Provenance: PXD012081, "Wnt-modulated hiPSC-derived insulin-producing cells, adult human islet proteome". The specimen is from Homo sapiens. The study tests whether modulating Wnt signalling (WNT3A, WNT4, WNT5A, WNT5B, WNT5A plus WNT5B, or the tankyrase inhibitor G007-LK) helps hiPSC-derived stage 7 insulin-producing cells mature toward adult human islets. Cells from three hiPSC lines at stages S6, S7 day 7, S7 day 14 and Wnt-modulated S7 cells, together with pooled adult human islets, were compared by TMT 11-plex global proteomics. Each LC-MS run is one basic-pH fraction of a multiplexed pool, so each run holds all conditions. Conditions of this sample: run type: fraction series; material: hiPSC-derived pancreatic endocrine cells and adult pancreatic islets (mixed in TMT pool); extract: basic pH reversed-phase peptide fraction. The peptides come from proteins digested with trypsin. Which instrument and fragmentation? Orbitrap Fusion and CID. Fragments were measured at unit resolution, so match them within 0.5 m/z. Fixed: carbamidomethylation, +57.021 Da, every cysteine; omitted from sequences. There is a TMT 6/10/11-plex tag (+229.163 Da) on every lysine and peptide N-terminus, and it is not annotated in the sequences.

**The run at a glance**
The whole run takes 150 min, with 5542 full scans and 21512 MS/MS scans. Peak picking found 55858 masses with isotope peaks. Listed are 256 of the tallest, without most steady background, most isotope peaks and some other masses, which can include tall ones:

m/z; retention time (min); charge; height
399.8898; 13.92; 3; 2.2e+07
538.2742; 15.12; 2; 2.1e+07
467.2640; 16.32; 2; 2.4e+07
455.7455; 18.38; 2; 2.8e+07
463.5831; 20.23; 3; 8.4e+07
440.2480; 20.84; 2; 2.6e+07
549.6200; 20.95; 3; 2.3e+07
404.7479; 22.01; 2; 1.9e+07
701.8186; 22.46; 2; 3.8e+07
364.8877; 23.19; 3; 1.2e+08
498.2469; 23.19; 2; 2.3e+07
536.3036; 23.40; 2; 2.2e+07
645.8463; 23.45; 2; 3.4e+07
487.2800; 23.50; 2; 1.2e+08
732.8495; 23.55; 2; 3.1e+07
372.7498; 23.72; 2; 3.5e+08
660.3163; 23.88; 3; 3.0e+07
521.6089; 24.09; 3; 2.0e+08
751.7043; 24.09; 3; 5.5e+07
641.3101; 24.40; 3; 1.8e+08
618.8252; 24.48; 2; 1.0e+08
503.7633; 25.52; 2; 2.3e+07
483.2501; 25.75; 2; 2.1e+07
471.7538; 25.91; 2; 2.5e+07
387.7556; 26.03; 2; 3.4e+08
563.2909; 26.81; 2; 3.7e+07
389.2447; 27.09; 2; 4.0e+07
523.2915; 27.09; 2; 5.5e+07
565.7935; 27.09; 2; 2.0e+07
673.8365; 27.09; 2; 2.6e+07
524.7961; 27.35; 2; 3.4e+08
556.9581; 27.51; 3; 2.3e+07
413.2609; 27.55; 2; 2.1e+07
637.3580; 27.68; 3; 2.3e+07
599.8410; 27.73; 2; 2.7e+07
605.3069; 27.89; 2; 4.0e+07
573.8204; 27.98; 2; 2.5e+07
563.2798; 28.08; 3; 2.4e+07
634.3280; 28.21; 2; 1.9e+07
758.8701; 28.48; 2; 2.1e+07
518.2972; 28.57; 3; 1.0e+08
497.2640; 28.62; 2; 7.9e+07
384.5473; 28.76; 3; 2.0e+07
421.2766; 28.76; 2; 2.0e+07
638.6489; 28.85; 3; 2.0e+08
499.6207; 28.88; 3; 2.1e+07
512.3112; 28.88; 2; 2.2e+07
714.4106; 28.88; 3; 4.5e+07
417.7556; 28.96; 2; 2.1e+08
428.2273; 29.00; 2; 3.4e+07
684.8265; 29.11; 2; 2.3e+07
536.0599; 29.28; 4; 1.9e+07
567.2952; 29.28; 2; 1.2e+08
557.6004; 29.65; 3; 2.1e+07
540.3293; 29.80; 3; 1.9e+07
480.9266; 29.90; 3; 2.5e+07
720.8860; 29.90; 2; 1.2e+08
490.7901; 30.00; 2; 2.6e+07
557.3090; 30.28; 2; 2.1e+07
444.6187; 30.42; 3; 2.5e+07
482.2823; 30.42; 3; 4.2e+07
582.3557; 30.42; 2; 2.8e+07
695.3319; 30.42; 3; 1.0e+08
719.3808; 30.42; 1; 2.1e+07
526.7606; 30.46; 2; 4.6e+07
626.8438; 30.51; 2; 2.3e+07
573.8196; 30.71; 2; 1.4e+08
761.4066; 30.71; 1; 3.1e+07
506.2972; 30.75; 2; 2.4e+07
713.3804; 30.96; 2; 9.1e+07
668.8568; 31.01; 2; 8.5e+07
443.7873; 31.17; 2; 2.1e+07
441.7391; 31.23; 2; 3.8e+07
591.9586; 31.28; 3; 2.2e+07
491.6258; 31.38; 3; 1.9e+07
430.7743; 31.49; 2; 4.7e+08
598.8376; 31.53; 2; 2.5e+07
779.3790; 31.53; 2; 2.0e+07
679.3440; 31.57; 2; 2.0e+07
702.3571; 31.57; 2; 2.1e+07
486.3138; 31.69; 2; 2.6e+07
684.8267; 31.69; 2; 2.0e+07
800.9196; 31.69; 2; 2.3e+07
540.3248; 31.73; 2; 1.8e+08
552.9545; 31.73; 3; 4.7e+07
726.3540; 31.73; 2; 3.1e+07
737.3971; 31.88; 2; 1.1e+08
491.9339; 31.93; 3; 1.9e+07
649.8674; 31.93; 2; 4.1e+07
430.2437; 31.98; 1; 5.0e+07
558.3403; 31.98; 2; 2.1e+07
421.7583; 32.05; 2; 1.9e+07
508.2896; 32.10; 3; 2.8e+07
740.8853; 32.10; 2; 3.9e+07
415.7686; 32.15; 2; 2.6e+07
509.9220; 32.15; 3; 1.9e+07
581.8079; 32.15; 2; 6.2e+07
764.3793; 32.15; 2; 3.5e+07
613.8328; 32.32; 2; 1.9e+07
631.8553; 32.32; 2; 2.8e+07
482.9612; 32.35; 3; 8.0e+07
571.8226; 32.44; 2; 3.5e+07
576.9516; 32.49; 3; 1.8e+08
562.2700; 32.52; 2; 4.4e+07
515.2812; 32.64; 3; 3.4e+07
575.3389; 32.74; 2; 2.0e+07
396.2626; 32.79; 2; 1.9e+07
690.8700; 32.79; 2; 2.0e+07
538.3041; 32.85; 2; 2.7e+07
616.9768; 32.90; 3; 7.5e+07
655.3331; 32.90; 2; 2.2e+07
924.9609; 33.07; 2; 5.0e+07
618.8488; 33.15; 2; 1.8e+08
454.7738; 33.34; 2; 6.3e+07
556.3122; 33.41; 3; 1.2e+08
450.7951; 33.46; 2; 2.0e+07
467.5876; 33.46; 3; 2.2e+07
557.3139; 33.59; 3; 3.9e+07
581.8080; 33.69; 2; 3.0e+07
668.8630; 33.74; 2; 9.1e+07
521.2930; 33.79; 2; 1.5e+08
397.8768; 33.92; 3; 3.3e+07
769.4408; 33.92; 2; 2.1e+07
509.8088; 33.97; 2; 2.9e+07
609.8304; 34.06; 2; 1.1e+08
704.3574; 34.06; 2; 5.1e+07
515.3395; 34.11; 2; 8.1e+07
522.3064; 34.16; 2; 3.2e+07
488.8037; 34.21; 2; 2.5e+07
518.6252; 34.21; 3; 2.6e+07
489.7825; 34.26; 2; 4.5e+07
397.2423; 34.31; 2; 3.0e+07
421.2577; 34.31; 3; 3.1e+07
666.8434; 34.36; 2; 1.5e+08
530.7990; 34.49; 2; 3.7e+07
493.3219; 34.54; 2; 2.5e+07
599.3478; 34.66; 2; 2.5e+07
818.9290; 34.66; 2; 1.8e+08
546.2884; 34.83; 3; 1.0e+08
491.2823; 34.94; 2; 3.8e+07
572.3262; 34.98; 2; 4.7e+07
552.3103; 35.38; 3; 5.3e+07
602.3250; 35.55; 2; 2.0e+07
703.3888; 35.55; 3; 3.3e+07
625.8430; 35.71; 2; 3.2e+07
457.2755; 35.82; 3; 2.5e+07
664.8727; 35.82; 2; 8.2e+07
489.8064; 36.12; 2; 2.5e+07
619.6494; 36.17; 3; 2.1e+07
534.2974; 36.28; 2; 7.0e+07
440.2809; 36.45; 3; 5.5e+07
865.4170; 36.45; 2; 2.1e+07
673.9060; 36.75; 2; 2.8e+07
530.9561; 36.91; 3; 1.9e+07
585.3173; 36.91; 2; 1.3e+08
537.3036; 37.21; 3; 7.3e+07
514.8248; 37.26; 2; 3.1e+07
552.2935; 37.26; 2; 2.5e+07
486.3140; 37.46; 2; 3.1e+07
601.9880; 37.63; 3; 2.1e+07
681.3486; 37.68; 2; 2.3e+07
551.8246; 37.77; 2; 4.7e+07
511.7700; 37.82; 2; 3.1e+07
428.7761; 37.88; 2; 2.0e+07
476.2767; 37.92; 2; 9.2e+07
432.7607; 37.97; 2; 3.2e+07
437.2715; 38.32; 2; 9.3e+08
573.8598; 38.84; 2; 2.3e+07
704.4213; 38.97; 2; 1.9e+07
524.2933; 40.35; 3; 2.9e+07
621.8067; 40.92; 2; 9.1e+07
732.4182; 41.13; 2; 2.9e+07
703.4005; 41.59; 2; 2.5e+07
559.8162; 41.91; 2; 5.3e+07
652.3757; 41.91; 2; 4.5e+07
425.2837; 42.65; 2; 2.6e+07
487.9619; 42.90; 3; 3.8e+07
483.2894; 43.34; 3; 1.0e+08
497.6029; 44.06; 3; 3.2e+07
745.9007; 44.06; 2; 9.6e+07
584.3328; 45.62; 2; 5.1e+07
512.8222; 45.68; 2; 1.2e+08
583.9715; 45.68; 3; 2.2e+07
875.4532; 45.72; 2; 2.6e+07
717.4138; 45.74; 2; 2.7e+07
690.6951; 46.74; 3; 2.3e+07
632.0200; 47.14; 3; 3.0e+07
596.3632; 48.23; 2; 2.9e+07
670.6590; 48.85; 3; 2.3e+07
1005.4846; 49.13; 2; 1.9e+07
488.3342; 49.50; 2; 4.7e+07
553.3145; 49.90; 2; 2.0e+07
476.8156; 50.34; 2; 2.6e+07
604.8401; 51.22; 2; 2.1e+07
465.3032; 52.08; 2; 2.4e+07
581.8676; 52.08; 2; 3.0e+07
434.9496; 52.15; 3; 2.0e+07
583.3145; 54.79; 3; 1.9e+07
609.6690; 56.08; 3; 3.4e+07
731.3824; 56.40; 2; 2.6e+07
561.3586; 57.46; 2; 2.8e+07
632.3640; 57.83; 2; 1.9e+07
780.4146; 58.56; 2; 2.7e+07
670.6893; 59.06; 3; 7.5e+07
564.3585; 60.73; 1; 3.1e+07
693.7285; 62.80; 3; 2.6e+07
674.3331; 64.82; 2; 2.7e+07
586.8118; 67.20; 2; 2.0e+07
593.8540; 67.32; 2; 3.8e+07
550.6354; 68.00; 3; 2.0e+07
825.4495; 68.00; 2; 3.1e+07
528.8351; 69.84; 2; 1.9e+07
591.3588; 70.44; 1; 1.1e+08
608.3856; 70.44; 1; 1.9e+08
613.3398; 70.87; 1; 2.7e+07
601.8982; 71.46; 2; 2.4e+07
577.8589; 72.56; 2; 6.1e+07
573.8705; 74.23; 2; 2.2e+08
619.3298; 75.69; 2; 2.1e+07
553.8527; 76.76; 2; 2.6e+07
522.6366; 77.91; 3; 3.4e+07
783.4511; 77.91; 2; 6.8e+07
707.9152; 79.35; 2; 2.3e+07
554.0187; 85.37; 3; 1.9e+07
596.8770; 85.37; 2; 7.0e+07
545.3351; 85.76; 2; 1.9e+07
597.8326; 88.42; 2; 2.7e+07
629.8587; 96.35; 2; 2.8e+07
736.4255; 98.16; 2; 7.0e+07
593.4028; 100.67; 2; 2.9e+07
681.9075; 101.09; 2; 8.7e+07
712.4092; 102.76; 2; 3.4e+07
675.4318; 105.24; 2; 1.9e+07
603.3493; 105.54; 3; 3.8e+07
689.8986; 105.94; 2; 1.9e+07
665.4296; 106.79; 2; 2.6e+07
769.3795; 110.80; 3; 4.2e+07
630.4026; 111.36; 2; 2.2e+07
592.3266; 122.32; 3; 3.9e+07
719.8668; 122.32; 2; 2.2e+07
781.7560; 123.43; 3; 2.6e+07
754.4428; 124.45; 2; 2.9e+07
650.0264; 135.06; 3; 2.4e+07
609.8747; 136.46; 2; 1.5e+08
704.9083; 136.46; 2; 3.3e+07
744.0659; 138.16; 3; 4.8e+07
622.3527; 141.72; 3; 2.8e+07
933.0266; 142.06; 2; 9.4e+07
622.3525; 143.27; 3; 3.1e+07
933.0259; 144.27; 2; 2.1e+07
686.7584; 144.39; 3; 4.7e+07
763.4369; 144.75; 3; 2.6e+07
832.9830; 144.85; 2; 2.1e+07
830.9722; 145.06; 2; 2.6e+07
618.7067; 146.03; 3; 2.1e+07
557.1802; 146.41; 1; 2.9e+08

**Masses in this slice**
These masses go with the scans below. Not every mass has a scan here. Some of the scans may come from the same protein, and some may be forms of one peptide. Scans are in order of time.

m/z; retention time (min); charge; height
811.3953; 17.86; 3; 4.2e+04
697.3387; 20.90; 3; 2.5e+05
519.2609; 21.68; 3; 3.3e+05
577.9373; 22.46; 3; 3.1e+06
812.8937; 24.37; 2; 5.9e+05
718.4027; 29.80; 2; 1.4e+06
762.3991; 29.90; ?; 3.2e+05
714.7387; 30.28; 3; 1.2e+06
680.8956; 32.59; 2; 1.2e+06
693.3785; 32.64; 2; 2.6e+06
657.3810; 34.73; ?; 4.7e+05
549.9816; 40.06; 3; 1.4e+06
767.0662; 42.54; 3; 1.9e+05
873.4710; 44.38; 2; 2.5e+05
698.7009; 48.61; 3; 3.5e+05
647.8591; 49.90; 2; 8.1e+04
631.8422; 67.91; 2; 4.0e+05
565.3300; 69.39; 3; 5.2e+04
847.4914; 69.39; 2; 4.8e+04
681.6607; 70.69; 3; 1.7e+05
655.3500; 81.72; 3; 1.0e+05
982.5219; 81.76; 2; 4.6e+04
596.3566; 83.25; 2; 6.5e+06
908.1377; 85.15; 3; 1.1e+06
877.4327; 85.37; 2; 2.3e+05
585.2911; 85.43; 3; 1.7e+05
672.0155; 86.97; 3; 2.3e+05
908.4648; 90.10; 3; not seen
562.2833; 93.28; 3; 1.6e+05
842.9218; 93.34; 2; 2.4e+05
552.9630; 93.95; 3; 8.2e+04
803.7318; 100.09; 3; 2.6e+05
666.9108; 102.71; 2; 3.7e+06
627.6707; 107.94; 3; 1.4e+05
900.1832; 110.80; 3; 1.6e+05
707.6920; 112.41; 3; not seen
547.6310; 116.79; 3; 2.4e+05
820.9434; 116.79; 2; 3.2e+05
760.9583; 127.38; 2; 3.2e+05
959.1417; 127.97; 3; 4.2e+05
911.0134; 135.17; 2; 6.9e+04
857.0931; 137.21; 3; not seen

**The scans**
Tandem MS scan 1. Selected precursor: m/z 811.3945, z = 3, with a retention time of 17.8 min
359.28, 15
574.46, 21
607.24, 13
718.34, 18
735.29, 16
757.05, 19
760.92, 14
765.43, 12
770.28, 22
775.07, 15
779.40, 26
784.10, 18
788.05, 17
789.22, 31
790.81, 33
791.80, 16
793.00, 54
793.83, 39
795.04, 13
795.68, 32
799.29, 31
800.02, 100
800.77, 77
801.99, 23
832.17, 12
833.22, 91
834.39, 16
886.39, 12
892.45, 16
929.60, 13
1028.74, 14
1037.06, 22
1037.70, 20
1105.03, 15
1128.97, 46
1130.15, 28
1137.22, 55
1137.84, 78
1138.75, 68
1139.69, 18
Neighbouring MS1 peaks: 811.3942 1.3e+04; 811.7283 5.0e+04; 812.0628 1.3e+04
Sequence: EGSASGDSGQNYSASSKGER, probability 90%
Identified fragments: y6 (892.45); y9(2+) (607.24); y12(2+) (757.05); y13(2+) (800.77); y15(2+) (886.39); y19(2+) (1037.70); b1 (359.28); b7 (833.22); b13(2+) (735.29); y4 or b6 (718.34); b7 isotope (834.39)

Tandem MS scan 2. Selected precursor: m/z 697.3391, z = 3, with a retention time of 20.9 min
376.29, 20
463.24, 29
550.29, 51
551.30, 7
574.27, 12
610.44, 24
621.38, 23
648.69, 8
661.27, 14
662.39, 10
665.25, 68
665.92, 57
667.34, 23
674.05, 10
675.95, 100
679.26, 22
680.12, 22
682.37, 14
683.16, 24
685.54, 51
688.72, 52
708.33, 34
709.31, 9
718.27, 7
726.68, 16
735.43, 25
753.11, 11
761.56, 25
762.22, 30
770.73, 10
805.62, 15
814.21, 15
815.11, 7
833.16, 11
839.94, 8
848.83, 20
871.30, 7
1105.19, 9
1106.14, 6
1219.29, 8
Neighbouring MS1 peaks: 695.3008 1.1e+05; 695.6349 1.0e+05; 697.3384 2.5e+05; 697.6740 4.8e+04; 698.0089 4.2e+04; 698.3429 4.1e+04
Sequence: EGSASGDSGQNYSASSK, probability 99%
Identified fragments: y1 (376.29); y2 (463.24); y3 (550.29); y4 (621.38); y5 (708.33); y6 (871.30); b4 (574.27); b5 (661.27); b6 (718.27); b11(2+) (610.44); b13(2+) (735.43); b14(2+) (770.73); b15(2+) (814.21); b16-H2O(2+) (848.83); y3 isotope (551.30); y5 isotope (709.31)

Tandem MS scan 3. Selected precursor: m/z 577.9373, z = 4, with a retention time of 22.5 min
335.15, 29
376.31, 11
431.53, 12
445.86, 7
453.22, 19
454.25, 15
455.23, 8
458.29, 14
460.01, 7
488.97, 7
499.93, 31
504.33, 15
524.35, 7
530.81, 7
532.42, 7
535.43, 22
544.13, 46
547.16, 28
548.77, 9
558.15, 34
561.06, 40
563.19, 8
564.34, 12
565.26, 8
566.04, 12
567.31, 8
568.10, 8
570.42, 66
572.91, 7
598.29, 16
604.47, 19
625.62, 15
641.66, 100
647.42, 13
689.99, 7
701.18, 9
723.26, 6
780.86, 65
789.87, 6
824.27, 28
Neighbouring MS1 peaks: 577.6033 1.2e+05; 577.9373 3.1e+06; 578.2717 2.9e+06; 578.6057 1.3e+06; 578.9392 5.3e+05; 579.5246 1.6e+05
Sequence: unassigned

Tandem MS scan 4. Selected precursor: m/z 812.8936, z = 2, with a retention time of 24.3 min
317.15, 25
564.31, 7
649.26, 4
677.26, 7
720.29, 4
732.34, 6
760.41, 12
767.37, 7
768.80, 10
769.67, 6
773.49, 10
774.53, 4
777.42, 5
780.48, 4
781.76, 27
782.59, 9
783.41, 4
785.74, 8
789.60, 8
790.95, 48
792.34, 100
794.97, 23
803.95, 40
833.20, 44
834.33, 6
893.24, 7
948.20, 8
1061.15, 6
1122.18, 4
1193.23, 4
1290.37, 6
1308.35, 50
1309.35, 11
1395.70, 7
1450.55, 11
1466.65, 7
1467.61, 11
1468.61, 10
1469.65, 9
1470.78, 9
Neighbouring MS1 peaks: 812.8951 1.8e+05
Sequence: SSCLDTTQADAAR, probability 99%
Identified fragments: y7 (732.34); y8 (833.20); y9 (948.20); y12 (1308.35); b3 (564.31); b4 (677.26); b5 (792.34); b6 (893.24); b8 (1122.18); b9 (1193.23); b12 (1450.55); a4 (649.26); y3 or b1 (317.15); prec-H2O(2+) (803.95); y8 isotope (834.33); y12 isotope (1309.35)

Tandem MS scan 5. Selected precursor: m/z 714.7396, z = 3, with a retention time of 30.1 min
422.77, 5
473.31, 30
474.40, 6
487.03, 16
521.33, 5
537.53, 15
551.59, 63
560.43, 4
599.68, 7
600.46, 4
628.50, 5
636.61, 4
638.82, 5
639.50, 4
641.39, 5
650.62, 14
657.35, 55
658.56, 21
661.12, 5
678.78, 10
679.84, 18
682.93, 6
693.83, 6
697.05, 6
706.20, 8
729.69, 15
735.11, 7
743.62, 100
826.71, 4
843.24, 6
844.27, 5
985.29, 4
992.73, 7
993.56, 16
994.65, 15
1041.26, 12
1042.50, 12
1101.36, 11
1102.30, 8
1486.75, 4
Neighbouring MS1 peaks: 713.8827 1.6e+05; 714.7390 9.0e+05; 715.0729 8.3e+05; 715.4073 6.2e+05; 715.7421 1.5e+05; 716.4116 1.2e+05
Sequence: KQ(deam)QQEPTGEPSPK, probability 50% or KQQ(deam)QEPTGEPSPK, probability 45%
The doubt is over which residue is modified.
Identified fragments (top candidate): y2 (473.31); y4 (657.35); y6 (843.24); y8 (1041.26); y8(2+) (521.33); b4(2+) (487.03); b5 (1101.36); b5(2+) (551.59); b6(2+) (599.68); b7(2+) (650.62); b8(2+) (678.78); b9(2+) (743.62); y2 isotope (474.40); b5 isotope (1102.30)

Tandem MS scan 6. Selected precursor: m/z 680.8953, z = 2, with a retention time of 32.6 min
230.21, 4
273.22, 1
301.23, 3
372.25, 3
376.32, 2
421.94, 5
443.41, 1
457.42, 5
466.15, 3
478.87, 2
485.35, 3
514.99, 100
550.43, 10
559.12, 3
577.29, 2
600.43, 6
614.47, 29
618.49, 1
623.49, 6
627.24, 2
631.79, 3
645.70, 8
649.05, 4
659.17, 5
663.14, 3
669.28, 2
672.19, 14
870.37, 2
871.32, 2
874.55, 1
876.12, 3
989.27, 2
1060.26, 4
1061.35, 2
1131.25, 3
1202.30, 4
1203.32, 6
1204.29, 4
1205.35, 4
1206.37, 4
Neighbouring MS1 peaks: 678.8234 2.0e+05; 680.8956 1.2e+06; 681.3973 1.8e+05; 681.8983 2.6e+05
Sequence: AALKADAQD, probability 99%
Identified fragments: y7 (989.27); y8 (1060.26); b1 (301.23); b2 (372.25); b3 (485.35); b6(2+) (514.99); b7(2+) (550.43); b8(2+) (614.47); y8 isotope (1061.35)

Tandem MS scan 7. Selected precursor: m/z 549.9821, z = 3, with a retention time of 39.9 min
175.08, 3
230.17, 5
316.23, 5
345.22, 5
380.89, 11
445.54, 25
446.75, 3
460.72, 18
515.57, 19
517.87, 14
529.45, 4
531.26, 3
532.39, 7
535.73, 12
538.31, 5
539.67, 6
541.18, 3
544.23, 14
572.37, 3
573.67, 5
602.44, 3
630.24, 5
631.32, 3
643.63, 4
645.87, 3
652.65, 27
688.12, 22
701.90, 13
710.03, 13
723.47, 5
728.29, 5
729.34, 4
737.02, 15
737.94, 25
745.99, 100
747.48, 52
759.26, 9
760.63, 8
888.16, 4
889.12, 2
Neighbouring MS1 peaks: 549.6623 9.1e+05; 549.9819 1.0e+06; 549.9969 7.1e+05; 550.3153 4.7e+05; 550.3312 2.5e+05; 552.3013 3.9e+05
Sequence: DVSVEEEKVR, probability 99%
Identified fragments: y1 (175.08); y4 (760.63); y5(2+) (445.54); y9(2+) (652.65); b1 (345.22); b3 (531.26); b4 (630.24); b5 (759.26); b8(2+) (688.12); prec-H2O(3+) (544.23)

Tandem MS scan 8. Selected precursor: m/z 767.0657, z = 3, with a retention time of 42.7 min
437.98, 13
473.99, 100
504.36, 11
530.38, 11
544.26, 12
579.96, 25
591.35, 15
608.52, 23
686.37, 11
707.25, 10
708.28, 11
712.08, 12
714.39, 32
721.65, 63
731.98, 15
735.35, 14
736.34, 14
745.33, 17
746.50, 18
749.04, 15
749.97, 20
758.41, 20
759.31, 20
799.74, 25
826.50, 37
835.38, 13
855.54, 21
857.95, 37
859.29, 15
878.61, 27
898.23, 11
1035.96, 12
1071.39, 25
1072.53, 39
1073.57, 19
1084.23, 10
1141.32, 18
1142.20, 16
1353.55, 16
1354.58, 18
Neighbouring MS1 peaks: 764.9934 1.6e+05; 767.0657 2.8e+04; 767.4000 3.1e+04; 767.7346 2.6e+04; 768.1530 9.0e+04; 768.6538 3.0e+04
Sequence: SAASREDLVGPEVGASPQSGR, probability 99%
Identified fragments: y5 (544.26); y9 (857.95); y11 (1084.23); y12 (1141.32); y14 (1353.55); y15(2+) (735.35); b7(2+) (473.99); b8(2+) (530.38); b9(2+) (579.96); b12(2+) (721.65); b15(2+) (835.38); b16(2+) (878.61); b14(2+) or y16(2+) (799.74); y12 isotope (1142.20)

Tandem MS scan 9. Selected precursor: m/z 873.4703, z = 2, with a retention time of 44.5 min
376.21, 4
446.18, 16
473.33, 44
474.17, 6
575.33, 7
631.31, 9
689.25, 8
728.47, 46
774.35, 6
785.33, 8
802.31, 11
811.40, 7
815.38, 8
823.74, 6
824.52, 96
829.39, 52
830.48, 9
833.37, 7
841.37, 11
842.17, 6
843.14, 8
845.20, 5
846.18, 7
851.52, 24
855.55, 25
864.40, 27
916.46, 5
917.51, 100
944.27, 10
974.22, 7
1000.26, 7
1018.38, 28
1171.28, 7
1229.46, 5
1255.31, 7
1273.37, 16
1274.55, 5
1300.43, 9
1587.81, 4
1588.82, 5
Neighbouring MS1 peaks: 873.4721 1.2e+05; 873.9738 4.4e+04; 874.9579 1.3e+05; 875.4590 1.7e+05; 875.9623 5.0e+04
Sequence: TDENIDTPGTPK, probability 99%
Identified fragments: y1 (376.21); y2 (473.33); y4 (631.31); y5 (728.47); y6 (829.39); y7 (944.27); y10 (1300.43); b2 (446.18); b3 (575.33); b4 (689.25); b5 (802.31); b6 (917.51); b7 (1018.38); b10 (1273.37); y6-H2O (811.40); b5-NH3 (785.33); b7-H2O (1000.26); b10-H2O (1255.31); a5 (774.35); prec-H2O(2+) (864.40); y2 isotope (474.17); y6 isotope (830.48); b10 isotope (1274.55)

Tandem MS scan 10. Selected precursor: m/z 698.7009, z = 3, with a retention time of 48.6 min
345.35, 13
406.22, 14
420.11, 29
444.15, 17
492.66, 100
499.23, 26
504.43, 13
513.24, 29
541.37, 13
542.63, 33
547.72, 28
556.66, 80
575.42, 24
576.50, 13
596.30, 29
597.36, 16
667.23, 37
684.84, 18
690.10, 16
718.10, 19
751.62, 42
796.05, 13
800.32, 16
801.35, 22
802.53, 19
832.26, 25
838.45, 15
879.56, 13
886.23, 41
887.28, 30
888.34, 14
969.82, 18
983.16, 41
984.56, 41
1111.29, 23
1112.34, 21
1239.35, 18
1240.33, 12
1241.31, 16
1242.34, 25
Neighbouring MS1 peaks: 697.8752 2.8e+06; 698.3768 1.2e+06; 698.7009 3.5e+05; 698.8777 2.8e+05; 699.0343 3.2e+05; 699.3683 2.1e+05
Sequence: RVQPQWSPPAGTQPCR, probability 90%
Identified fragments: y6 (718.10); y8 (886.23); y9 (983.16); y9(2+) (492.66); b5 (838.45); b7 (1111.29); b7(2+) (556.66); b13(2+) (832.26); y11-NH3 (1239.35); y8 isotope (887.28); y11-NH3 isotope (1240.33)

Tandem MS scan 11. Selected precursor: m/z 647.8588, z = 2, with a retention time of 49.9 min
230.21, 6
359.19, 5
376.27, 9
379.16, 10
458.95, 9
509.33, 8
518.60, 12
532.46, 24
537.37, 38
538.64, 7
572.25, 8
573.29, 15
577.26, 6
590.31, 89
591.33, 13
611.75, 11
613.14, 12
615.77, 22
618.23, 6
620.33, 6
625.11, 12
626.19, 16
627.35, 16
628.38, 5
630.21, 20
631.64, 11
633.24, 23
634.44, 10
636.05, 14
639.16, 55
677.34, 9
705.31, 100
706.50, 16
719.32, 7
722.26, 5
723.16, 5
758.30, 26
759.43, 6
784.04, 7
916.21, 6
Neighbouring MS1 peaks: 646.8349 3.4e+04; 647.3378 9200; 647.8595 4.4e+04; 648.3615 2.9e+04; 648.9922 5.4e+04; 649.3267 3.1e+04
Sequence: NDMDITK, probability 45%
Identified fragments: y1 (376.27); b2 (458.95); y1-NH3 (359.19); b3-H2O (572.25); b3-NH3 or y3-NH3 (573.29); y3 or b3 (590.31); y4 or b4 (705.31); prec-H2O(2+) (639.16)

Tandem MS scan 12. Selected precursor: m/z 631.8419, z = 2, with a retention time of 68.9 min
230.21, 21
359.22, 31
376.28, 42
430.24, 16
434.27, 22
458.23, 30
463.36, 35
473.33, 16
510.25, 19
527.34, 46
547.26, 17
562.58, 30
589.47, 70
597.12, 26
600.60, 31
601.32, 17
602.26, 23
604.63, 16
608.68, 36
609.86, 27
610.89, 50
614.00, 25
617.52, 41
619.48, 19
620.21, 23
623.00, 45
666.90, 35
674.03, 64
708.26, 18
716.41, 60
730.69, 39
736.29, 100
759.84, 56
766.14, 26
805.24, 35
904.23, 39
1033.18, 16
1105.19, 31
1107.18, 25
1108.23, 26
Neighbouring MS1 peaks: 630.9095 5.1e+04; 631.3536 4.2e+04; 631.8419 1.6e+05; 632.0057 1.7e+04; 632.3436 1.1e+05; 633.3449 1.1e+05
Sequence: EVMFPPGTR, probability 99%
Identified fragments: y5 (527.34); y6 (674.03); y7 (805.24); y8 (904.23); b1 (359.22); b2 (458.23); b3 (589.47); b4 (736.29); y5-NH3 (510.25); a4 (708.26); y4 or a2 (430.24); prec-H2O(2+) (623.00)

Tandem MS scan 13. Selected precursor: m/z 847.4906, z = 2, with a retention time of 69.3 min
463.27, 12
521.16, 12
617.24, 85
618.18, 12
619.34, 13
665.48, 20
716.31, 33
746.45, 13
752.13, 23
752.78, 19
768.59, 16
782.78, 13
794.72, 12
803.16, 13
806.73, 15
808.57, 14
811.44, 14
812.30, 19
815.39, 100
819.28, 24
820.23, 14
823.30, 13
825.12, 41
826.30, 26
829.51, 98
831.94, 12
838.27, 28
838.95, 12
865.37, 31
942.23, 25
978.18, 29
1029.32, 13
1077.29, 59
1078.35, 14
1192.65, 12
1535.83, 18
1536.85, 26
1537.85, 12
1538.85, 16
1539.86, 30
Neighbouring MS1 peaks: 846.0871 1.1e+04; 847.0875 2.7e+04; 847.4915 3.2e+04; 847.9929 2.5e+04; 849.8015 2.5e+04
Sequence: GQSDVLLSTTSK, probability 99%
Identified fragments: y2 (463.27); y4 (665.48); y5 (752.13); y6 (865.37); y8 (1077.29); y9 (1192.65); b4 (617.24); b5 (716.31); b6 (829.51); b7 (942.23); b8 (1029.32); b6-H2O (811.44); b6-NH3 (812.30); prec-H2O(2+) (838.27); b4 isotope (618.18); y8 isotope (1078.35)

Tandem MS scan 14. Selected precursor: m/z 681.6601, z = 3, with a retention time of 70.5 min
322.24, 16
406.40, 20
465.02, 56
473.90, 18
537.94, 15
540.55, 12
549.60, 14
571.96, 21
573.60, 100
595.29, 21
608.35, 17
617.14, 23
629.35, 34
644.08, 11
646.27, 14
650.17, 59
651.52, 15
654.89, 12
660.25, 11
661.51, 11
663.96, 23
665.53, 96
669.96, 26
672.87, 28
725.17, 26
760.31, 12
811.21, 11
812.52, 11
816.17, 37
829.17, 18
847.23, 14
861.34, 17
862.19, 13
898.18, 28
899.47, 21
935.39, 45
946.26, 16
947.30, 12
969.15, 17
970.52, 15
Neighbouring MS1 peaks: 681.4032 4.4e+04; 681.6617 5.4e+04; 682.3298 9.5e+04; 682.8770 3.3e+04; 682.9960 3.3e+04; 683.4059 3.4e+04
Sequence: GAEDGTSVQASESCLFR, probability 99%
Identified fragments: y4 (595.29); y6 (811.21); y7 (898.18); y8 (969.15); y9(2+) (549.60); b6 (760.31); b7 (847.23); b8 (946.26); b8(2+) (473.90); b9(2+) (537.94); b10(2+) (573.60); b13(2+) (725.17); b15(2+) (861.34); b16(2+) (935.39); b7-H2O (829.17); b8 isotope (947.30)

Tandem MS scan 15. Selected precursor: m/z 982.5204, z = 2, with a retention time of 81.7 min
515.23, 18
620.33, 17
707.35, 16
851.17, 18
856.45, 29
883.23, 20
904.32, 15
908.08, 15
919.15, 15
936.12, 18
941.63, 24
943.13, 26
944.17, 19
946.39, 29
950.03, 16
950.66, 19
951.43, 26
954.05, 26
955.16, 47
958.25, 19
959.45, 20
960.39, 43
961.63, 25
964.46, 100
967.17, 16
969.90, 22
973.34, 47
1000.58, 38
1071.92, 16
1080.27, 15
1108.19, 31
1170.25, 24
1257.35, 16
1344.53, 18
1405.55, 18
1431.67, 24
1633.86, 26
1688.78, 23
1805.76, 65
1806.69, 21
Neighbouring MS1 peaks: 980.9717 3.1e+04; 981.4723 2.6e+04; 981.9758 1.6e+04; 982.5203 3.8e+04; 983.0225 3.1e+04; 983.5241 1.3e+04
Sequence: TTTSSSGLGSPMIVGSPR, probability 99%
Identified fragments: y8 (856.45); y10 (1000.58); y14 (1344.53); y15 (1431.67); y17 (1633.86); b4 (620.33); b5 (707.35); b7 (851.17); b8 (964.46); b8-H2O (946.39); y5 or b3-H2O (515.23); prec-H2O(2+) (973.34)

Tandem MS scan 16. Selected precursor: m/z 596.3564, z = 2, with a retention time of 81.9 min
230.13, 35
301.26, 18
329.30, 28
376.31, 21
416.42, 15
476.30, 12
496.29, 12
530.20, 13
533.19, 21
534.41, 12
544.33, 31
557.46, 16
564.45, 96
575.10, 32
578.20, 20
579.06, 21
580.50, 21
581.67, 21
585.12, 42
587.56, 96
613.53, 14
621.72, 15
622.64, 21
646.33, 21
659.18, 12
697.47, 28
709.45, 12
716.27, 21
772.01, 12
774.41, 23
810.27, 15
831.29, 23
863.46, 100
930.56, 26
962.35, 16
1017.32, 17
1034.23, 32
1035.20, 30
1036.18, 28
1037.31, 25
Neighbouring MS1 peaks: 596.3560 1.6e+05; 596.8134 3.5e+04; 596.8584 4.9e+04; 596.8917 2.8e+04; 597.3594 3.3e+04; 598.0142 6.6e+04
Sequence: VFGLQGVSR, probability 99%
Identified fragments: y6 (659.18); y7 (716.27); y8 (863.46); b1 (329.30); b2 (476.30); b3 (533.19); b4 (646.33); b5 (774.41); b6 (831.29); b7 (930.56); a1 (301.26); prec-H2O(2+) (587.56)

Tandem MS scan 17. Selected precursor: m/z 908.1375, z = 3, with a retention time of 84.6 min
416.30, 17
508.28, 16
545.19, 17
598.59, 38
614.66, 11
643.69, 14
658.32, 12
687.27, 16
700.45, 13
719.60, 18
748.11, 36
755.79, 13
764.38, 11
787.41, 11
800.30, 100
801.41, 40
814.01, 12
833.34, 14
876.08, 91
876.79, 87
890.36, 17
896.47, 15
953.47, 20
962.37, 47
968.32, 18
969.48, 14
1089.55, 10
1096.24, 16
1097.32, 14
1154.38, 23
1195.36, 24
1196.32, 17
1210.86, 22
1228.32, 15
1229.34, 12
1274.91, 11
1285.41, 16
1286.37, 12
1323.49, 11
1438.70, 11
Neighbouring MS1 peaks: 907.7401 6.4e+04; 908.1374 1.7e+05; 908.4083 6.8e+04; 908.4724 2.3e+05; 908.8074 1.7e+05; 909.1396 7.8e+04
Sequence: QNSQLPAQVQNGPSQEELEIQR, probability 99%
Identified fragments: y3 (416.30); y4 (545.19); y5 (658.32); y10 (1228.32); y10(2+) (614.66); y11 (1285.41); y11(2+) (643.69); y12(2+) (700.45); y13(2+) (764.38); y14(2+) (814.01); y17(2+) (962.37); b4 (687.27); b5 (800.30); b8 (1096.24); b9 (1195.36); b10 (1323.49); b11(2+) (719.60); b12(2+) (748.11); b18(2+) (1089.55); b19(2+) (1154.38); b20(2+) (1210.86); b21(2+) (1274.91); y6 or b13-H2O(2+) (787.41); b7 or b16(2+) (968.32); b5 isotope (801.41); b9 isotope (1196.32); y10 isotope (1229.34); y11 isotope (1286.37)

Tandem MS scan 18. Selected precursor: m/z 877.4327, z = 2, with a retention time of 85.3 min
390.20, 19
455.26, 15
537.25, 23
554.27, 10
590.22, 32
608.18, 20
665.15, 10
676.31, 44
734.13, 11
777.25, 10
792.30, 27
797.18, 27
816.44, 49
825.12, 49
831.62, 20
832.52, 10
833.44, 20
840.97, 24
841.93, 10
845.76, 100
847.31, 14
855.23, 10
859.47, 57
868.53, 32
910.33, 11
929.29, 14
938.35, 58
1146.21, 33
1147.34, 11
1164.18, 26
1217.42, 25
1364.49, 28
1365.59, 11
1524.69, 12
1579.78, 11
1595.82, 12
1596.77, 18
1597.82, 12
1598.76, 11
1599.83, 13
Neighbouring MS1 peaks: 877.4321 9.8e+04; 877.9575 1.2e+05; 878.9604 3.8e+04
Sequence: CFAGCLPESSLQR, probability 99%
Identified fragments: y5 (590.22); y7 (816.44); y8 (929.29); y10 (1146.21); y11 (1217.42); y12 (1364.49); b1 (390.20); b2 (537.25); b3 (608.18); b4 (665.15); b5 (825.12); b6 (938.35); b8 (1164.18); b12 (1579.78); a5 (797.18); a6 (910.33); prec-H2O(2+) (868.53); y10 isotope (1147.34); y12 isotope (1365.59)

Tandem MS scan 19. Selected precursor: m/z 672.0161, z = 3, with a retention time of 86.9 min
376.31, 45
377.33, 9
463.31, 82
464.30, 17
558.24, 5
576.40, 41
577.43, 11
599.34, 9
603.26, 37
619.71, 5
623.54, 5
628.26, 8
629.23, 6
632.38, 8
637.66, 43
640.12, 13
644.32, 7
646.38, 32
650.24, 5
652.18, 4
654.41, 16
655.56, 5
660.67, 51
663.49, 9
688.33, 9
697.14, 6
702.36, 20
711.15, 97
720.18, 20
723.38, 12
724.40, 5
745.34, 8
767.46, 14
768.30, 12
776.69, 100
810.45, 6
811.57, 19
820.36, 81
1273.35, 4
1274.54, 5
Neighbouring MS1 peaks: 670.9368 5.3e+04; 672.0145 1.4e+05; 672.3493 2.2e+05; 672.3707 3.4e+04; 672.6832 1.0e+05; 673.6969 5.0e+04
Sequence: GICQSEENGSFLSK, probability 90%
Identified fragments: y1 (376.31); y2 (463.31); y3 (576.40); y4 (723.38); y5 (810.45); b4 (688.33); b9(2+) (603.26); b10(2+) (646.38); b11(2+) (720.18); b12(2+) (776.69); b13(2+) (820.36); b10-NH3 (1274.54); b11-H2O(2+) (711.15); b12-H2O(2+) (767.46); y1 isotope (377.33); y2 isotope (464.30); y3 isotope (577.43); y4 isotope (724.40)

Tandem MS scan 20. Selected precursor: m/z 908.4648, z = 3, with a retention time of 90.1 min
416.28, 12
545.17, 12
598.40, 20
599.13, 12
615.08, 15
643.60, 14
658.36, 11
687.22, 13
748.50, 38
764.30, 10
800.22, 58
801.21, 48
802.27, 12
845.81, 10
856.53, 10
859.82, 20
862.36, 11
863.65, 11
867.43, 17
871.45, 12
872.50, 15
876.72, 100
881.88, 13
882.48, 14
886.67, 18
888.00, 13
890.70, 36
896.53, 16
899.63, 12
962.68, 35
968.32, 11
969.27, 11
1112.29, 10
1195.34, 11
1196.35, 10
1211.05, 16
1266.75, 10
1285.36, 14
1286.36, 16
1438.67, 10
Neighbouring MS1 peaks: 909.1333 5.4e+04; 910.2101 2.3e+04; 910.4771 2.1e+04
Relative to scan 17, the neutral mass is about 0.98 Da heavier. The peaks in common include that scan's b12(2+), b20(2+), y3, y4, y5, y11, y11(2+) and y17(2+).
Sequence: QNSQLPAQVQN(deam)GPSQEELEIQR, probability 80%
Identified fragments: y3 (416.28); y4 (545.17); y5 (658.36); y11 (1285.36); y11(2+) (643.60); y17(2+) (962.68); b4 (687.22); b5 (800.22); b7 (968.32); b9 (1195.34); b9(2+) (598.40); b11 (1438.67); b12(2+) (748.50); b16(2+) (969.27); b20(2+) (1211.05); b9 isotope (1196.35)

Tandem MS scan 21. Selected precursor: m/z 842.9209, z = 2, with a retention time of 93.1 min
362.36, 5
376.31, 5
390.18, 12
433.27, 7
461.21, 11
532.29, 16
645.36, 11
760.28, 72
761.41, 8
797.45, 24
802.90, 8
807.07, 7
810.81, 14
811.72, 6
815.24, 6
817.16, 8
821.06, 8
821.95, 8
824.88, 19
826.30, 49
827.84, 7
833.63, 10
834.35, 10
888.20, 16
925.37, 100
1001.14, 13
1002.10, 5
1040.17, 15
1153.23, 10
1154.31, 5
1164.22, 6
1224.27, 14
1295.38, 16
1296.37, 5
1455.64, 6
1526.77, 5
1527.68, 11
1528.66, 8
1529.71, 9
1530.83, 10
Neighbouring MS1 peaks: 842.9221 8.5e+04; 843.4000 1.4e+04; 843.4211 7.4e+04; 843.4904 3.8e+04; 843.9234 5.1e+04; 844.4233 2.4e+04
Sequence: CAALDGAIYCVSR, probability 99%
Identified fragments: y6 (797.45); y8 (925.37); y9 (1040.17); y10 (1153.23); y11 (1224.27); y12 (1295.38); b1 (390.18); b2 (461.21); b3 (532.29); b4 (645.36); b5 (760.28); b6 (817.16); b7 (888.20); a1 (362.36); a2 (433.27); prec-H2O(2+) (833.63); b5 isotope (761.41); y10 isotope (1154.31); y12 isotope (1296.37)

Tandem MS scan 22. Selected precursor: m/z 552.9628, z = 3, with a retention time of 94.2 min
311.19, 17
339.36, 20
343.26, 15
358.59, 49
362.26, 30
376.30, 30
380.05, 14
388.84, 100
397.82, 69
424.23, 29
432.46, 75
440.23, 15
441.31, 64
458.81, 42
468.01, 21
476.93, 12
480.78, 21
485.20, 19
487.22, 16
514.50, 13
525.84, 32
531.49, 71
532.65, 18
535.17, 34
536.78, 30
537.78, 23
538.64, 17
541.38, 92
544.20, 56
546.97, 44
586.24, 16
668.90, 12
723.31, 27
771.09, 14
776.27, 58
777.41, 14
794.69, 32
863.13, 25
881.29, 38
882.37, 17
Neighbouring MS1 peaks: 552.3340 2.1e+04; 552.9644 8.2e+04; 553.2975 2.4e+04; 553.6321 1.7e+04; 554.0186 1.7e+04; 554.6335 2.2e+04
Sequence: LPPWASPQTM(ox)QR, probability 99%
Identified fragments: y6 (776.27); y6(2+) (388.84); y7 (863.13); y7(2+) (432.46); y8(2+) (468.01); b1 (343.26); b2 (440.23); b4 (723.31); b6 (881.29); b6(2+) (441.31); b7-H2O(2+) (480.78); b10-H2O(2+) (668.90); prec-H2O(3+) (546.97); y6 isotope (777.41); b6 isotope (882.37)

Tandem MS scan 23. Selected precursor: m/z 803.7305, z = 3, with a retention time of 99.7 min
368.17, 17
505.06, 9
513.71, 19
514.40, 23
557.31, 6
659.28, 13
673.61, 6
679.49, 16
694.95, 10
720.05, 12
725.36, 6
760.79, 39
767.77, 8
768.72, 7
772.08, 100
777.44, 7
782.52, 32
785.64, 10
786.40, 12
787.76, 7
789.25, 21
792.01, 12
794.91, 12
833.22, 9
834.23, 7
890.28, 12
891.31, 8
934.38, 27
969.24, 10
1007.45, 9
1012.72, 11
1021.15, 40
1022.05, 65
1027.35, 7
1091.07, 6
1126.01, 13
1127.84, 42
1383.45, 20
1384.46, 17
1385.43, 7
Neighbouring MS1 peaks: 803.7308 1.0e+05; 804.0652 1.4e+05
Sequence: QAQYLGMSCDGPFKPDH, probability 99%
Identified fragments: y3 (368.17); y4 (725.36); y6 (969.24); y7(2+) (513.71); y10(2+) (694.95); y12(2+) (789.25); b3 (557.31); b4 (720.05); b5 (833.22); b6 (890.28); b10 (1383.45); b16(2+) (1127.84); b14-H2O(2+) or b14-NH3(2+) (1012.72); b14(2+) or b7 (1021.15); b6 isotope (891.31); b10 isotope (1384.46)

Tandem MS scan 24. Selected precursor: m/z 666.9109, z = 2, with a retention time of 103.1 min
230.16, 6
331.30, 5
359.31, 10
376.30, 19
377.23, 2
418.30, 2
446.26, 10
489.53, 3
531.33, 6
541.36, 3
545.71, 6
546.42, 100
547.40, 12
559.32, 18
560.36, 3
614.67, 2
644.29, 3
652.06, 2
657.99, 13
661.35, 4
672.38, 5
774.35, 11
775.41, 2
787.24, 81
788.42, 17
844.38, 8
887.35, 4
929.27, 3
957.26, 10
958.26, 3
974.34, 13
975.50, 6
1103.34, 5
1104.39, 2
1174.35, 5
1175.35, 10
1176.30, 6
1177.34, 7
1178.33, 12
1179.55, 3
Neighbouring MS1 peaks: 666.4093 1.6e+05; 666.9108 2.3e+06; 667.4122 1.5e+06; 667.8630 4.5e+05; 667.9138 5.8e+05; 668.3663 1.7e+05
Sequence: ESLIDGIK, probability 50% or ESILDGLK, probability 50%
The sequence fits with Ile and with Leu.
Identified fragments (top candidate): y1 (376.30); y2 (489.53); y3 (546.42); y4 (661.35); y5 (774.35); y6 (887.35); y7 (974.34); b1 (359.31); b2 (446.26); b3 (559.32); b4 (672.38); b5 (787.24); b6 (844.38); b3-H2O (541.36); a2 (418.30); a3 (531.33); prec-H2O(2+) (657.99); y1 isotope (377.23); y3 isotope (547.40); b3 isotope (560.36); y5 isotope (775.41); b5 isotope (788.42); y7 isotope (975.50)

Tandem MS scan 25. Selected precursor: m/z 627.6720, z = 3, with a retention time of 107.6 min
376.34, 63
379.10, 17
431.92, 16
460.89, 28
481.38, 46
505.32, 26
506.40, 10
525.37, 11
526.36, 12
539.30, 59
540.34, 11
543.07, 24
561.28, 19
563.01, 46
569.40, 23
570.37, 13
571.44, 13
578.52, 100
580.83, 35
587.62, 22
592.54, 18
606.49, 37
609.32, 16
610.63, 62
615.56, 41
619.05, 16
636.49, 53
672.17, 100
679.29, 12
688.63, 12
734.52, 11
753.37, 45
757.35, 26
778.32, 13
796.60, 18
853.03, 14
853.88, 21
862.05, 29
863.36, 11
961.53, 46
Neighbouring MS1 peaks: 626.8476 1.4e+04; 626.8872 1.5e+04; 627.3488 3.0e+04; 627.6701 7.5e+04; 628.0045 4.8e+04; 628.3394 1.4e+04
Sequence: GVNSFQVYM(ox)AYK, probability 99%
Identified fragments: y1 (376.34); y2 (539.30); y3 (610.63); y4 (757.35); y5(2+) (460.89); b5 (734.52); b6(2+) (431.92); b7 (961.53); b7(2+) (481.38); b8(2+) (563.01); b9(2+) (636.49); b10(2+) (672.17); b11(2+) (753.37); b4-H2O (569.40); y2 isotope (540.34)

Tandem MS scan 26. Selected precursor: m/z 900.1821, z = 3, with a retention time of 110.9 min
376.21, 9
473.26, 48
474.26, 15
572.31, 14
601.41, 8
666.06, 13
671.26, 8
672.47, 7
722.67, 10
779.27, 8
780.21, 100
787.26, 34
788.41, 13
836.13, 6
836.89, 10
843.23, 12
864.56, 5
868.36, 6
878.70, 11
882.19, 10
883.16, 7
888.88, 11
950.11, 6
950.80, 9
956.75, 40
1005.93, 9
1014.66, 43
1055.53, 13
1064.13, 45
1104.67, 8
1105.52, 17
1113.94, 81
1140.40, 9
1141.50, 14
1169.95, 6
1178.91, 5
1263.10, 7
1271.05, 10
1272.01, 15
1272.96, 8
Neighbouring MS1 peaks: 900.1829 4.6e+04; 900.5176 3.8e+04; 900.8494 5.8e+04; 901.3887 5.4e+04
Sequence: IQSNDGKELDINNQVVPK, probability 99%
Identified fragments: y1 (376.21); y2 (473.26); y3 (572.31); y4 (671.26); y8 (1140.40); y13(2+) (956.75); y17(2+) (1178.91); b5 (787.26); b7(2+) (601.41); b8(2+) (666.06); b9(2+) (722.67); b10(2+) (780.21); b11(2+) (836.89); b13(2+) (950.80); b14(2+) (1014.66); b15(2+) (1064.13); b16(2+) (1113.94); b16-H2O(2+) (1104.67); b15-NH3(2+) or b15-H2O(2+) (1055.53); y16-H2O(2+) or b16-NH3(2+) (1105.52); y2 isotope (474.26); b5 isotope (788.41)

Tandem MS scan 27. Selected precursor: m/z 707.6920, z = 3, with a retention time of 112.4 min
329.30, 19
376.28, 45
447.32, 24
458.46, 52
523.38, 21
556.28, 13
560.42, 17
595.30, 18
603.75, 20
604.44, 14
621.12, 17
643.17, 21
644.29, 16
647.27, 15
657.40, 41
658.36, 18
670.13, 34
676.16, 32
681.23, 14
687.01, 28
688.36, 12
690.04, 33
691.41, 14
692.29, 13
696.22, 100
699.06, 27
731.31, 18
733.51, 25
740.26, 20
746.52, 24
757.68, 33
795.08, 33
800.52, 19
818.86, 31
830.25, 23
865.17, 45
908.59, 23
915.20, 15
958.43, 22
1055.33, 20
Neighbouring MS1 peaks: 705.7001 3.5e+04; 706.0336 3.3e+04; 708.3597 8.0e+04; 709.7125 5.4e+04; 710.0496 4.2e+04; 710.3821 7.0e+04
Sequence: YYSPPPTNGPGPNFDLR, probability 90%
Identified fragments: y8 (915.20); y8(2+) (458.46); y13(2+) (691.41); y16(2+) (865.17); b2 (556.28); b4 (740.26); b9(2+) (603.75); b11(2+) (681.23); y5-NH3 (647.27); b15-H2O(2+) (908.59)

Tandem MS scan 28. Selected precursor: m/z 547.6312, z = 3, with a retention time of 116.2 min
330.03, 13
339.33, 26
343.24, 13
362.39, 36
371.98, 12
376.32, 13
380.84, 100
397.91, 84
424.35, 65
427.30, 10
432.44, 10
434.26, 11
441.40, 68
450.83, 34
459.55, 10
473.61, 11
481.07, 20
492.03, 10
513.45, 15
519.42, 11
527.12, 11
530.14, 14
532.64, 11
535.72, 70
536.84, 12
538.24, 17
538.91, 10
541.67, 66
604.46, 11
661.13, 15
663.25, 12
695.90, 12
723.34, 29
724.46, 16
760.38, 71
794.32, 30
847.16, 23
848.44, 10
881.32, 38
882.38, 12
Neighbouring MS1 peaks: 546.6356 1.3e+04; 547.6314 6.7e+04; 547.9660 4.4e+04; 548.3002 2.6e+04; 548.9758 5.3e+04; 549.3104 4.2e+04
Compared with scan 22, this peptide measures about 15.99 Da lighter. The peaks in common include scan 22's b1, b4, b6 and b6(2+). Moved by the same mass, divided by the ion's charge: that scan's y6 to 760.38, y6(2+) to 380.84, y7 to 847.16, y7(2+) to 424.35, y8(2+) to 459.55.
Sequence: LPPWASPQTMQR, probability 99%
Identified fragments: y3 (434.26); y5 (663.25); y6 (760.38); y6(2+) (380.84); y7 (847.16); y7(2+) (424.35); y8(2+) (459.55); b1 (343.24); b4 (723.34); b5 (794.32); b6 (881.32); b6(2+) (441.40); b9(2+) (604.46); prec-H2O(3+) (541.67); b4 isotope (724.46); b6 isotope (882.38)

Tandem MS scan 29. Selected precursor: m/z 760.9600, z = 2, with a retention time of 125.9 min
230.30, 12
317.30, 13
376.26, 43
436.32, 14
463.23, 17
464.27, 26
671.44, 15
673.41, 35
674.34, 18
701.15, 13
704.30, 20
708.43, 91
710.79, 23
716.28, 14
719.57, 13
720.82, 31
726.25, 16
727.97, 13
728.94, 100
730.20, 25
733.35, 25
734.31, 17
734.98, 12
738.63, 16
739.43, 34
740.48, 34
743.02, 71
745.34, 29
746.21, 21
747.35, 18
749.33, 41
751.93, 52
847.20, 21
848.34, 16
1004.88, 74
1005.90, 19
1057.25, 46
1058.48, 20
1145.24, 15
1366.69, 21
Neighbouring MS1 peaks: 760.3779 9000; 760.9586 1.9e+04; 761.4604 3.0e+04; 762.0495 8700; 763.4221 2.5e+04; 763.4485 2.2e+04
Sequence: SFPLSSPISK, probability 99%
Identified fragments: y1 (376.26); y2 (463.23); y4 (673.41); y6 (847.20); y8 (1057.25); b1 (317.30); b2 (464.27); a2 (436.32); a5 (733.35); prec-H2O(2+) (751.93)

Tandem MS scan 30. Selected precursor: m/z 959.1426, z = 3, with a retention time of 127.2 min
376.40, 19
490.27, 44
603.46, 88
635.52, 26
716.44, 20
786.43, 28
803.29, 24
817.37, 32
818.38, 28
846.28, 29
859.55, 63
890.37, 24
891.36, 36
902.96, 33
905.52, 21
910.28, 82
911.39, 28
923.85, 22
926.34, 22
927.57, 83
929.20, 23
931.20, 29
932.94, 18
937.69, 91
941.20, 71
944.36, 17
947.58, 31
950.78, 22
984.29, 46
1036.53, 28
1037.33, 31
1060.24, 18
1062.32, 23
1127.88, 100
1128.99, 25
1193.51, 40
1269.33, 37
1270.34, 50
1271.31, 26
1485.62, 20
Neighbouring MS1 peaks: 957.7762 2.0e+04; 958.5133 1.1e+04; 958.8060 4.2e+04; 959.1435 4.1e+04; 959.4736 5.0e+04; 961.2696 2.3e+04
Sequence: EGSGGSTSDYVSQSYSYSSILNK via the M+1 peak, probability 90%
Identified fragments: y1 (376.40); y2 (490.27); y3 (603.46); y4 (716.44); y6 (890.37); b11 (1269.33); b11(2+) (635.52); b21(2+) (1193.51); b14(2+) or y5-NH3 (786.43); y5 or y12(2+) (803.29); b18(2+) or y7-NH3 (1036.53)

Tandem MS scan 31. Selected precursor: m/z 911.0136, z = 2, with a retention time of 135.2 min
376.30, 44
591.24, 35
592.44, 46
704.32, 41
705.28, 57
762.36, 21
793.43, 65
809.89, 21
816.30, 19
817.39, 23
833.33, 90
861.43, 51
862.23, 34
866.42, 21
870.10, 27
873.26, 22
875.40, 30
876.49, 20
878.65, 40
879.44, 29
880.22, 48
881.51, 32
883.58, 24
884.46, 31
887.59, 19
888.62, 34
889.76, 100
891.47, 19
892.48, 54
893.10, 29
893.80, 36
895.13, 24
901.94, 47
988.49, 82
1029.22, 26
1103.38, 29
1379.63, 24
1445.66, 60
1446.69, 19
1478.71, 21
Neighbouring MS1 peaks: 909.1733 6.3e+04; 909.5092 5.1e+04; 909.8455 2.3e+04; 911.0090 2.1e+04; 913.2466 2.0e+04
Sequence: IVFEDGNINVN(deam)K, probability 90% or IVFEDGNIN(deam)VNK, probability 5%
The doubt is over which residue is modified.
Identified fragments (top candidate): y1 (376.30); y4 (704.32); y5 (817.39); y7 (988.49); y8 (1103.38); y10 (1379.63); y11 (1478.71); b5 (833.33); b11 (1445.66); prec-H2O(2+) (901.94); b11 isotope (1446.69)

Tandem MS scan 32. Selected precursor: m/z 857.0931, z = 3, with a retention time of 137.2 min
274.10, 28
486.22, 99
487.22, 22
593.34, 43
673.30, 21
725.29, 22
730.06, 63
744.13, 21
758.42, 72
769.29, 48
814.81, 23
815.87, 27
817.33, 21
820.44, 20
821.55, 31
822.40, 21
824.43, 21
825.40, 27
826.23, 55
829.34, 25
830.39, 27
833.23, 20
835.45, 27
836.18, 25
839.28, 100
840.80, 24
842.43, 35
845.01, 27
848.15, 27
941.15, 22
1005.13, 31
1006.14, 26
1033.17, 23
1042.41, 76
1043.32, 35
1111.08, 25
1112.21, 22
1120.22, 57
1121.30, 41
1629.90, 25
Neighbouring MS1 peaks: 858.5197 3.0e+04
Sequence: SLYPDAEDPQLGLDGPGEPDVR, probability 90%
Identified fragments: y2 (274.10); y4 (486.22); y7 (769.29); y8 (826.23); y14(2+) (725.29); b3 (593.34); b8 (1120.22); b11(2+) (730.06); b12(2+) (758.42); b13(2+) (814.81); b18(2+) (1042.41); b10(2+) or b4-NH3 (673.30); y4 isotope (487.22); b8 isotope (1121.30)

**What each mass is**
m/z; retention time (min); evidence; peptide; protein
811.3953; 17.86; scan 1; EGSASGDSGQNYSASSKGER; IFT88
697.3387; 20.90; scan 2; EGSASGDSGQNYSASSK; IFT88
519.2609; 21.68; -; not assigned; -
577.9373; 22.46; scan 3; not assigned; -
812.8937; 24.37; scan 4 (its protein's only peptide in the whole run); SSCLDTTQADAAR; DISP2 (rests on one peptide)
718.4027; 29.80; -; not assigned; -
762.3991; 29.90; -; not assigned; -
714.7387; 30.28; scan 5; KQ(deam)QQEPTGEPSPK (site uncertain); HMGA2
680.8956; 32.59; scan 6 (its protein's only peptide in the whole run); AALKADAQD; MRPS25 (rests on one peptide)
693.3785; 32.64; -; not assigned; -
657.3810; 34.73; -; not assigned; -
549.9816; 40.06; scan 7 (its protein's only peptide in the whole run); DVSVEEEKVR; CYBC1 (rests on one peptide)
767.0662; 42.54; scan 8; SAASREDLVGPEVGASPQSGR; RALGPS2
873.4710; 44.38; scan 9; TDENIDTPGTPK; AFTPH
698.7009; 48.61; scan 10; RVQPQWSPPAGTQPCR; CARS1 (or a close relative)
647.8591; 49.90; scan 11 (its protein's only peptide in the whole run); NDMDITK (only a guess); KNL1, if the peptide is right (rests on one peptide)
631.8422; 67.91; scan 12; EVMFPPGTR; MSI2
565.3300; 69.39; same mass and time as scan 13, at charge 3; GQSDVLLSTTSK; AFTPH
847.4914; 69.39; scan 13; GQSDVLLSTTSK; AFTPH
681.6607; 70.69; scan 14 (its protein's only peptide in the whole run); GAEDGTSVQASESCLFR; NPC1 (rests on one peptide)
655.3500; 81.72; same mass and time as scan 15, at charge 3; TTTSSSGLGSPMIVGSPR; MYADM
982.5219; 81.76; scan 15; TTTSSSGLGSPMIVGSPR; MYADM
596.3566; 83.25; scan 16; VFGLQGVSR; CRMP1
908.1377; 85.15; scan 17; QNSQLPAQVQNGPSQEELEIQR; ENAH
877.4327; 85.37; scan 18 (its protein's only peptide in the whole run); CFAGCLPESSLQR; TBC1D7 (rests on one peptide)
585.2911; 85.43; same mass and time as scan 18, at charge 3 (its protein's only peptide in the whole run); CFAGCLPESSLQR; TBC1D7 (rests on one peptide)
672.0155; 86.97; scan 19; GICQSEENGSFLSK; DENND10 (or a close relative)
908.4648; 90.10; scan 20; QNSQLPAQVQN(deam)GPSQEELEIQR (uncertain); ENAH, if the peptide is right
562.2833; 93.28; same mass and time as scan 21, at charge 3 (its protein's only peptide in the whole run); CAALDGAIYCVSR; KBTBD11 (rests on one peptide)
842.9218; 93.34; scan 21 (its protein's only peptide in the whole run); CAALDGAIYCVSR; KBTBD11 (rests on one peptide)
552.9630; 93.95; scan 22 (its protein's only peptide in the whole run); LPPWASPQTM(ox)QR; ACP2 (rests on one peptide)
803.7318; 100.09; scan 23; QAQYLGMSCDGPFKPDH; AHCY
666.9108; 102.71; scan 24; ESLIDGIK (I or L uncertain); AHCY (or a close relative)
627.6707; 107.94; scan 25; GVNSFQVYM(ox)AYK; CRMP1
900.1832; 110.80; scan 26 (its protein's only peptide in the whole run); IQSNDGKELDINNQVVPK; GOLM2 (rests on one peptide)
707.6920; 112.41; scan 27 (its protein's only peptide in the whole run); YYSPPPTNGPGPNFDLR; DXO (rests on one peptide)
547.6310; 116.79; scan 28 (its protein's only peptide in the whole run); LPPWASPQTMQR; ACP2 (rests on one peptide)
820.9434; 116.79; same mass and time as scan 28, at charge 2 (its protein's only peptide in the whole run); LPPWASPQTMQR; ACP2 (rests on one peptide)
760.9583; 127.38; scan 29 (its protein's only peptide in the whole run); SFPLSSPISK; MDN1 (rests on one peptide)
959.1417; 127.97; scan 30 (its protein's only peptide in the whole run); EGSGGSTSDYVSQSYSYSSILNK via the M+1 peak; USP47 (rests on one peptide)
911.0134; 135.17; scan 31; IVFEDGNINVN(deam)K (site uncertain); CRMP1
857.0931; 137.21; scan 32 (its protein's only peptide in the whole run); SLYPDAEDPQLGLDGPGEPDVR; PSD2 (rests on one peptide)

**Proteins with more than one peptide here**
- Scans 1 and 2: 2 peptides of Intraflagellar transport protein 88 homolog (IFT88, Q13099). These scans cover residues 742-761 of its 824 residues.
- Scans 9 and 13: 2 peptides of Aftiphilin (AFTPH, Q6ULP2). These scans cover residues 102-113 and 608-619 of its 936 residues.
- Scans 16, 25 and 31: 3 peptides of Dihydropyrimidinase-related protein 1 (CRMP1, Q14194). These scans cover residues 160-171, 452-463 and 488-496 of its 572 residues.
- Scans 23 and 24: 2 peptides of Adenosylhomocysteinase (AHCY, P23526). These scans cover residues 197-204 and 413-429 of its 432 residues. 1 of the peptides could also come from a close relative.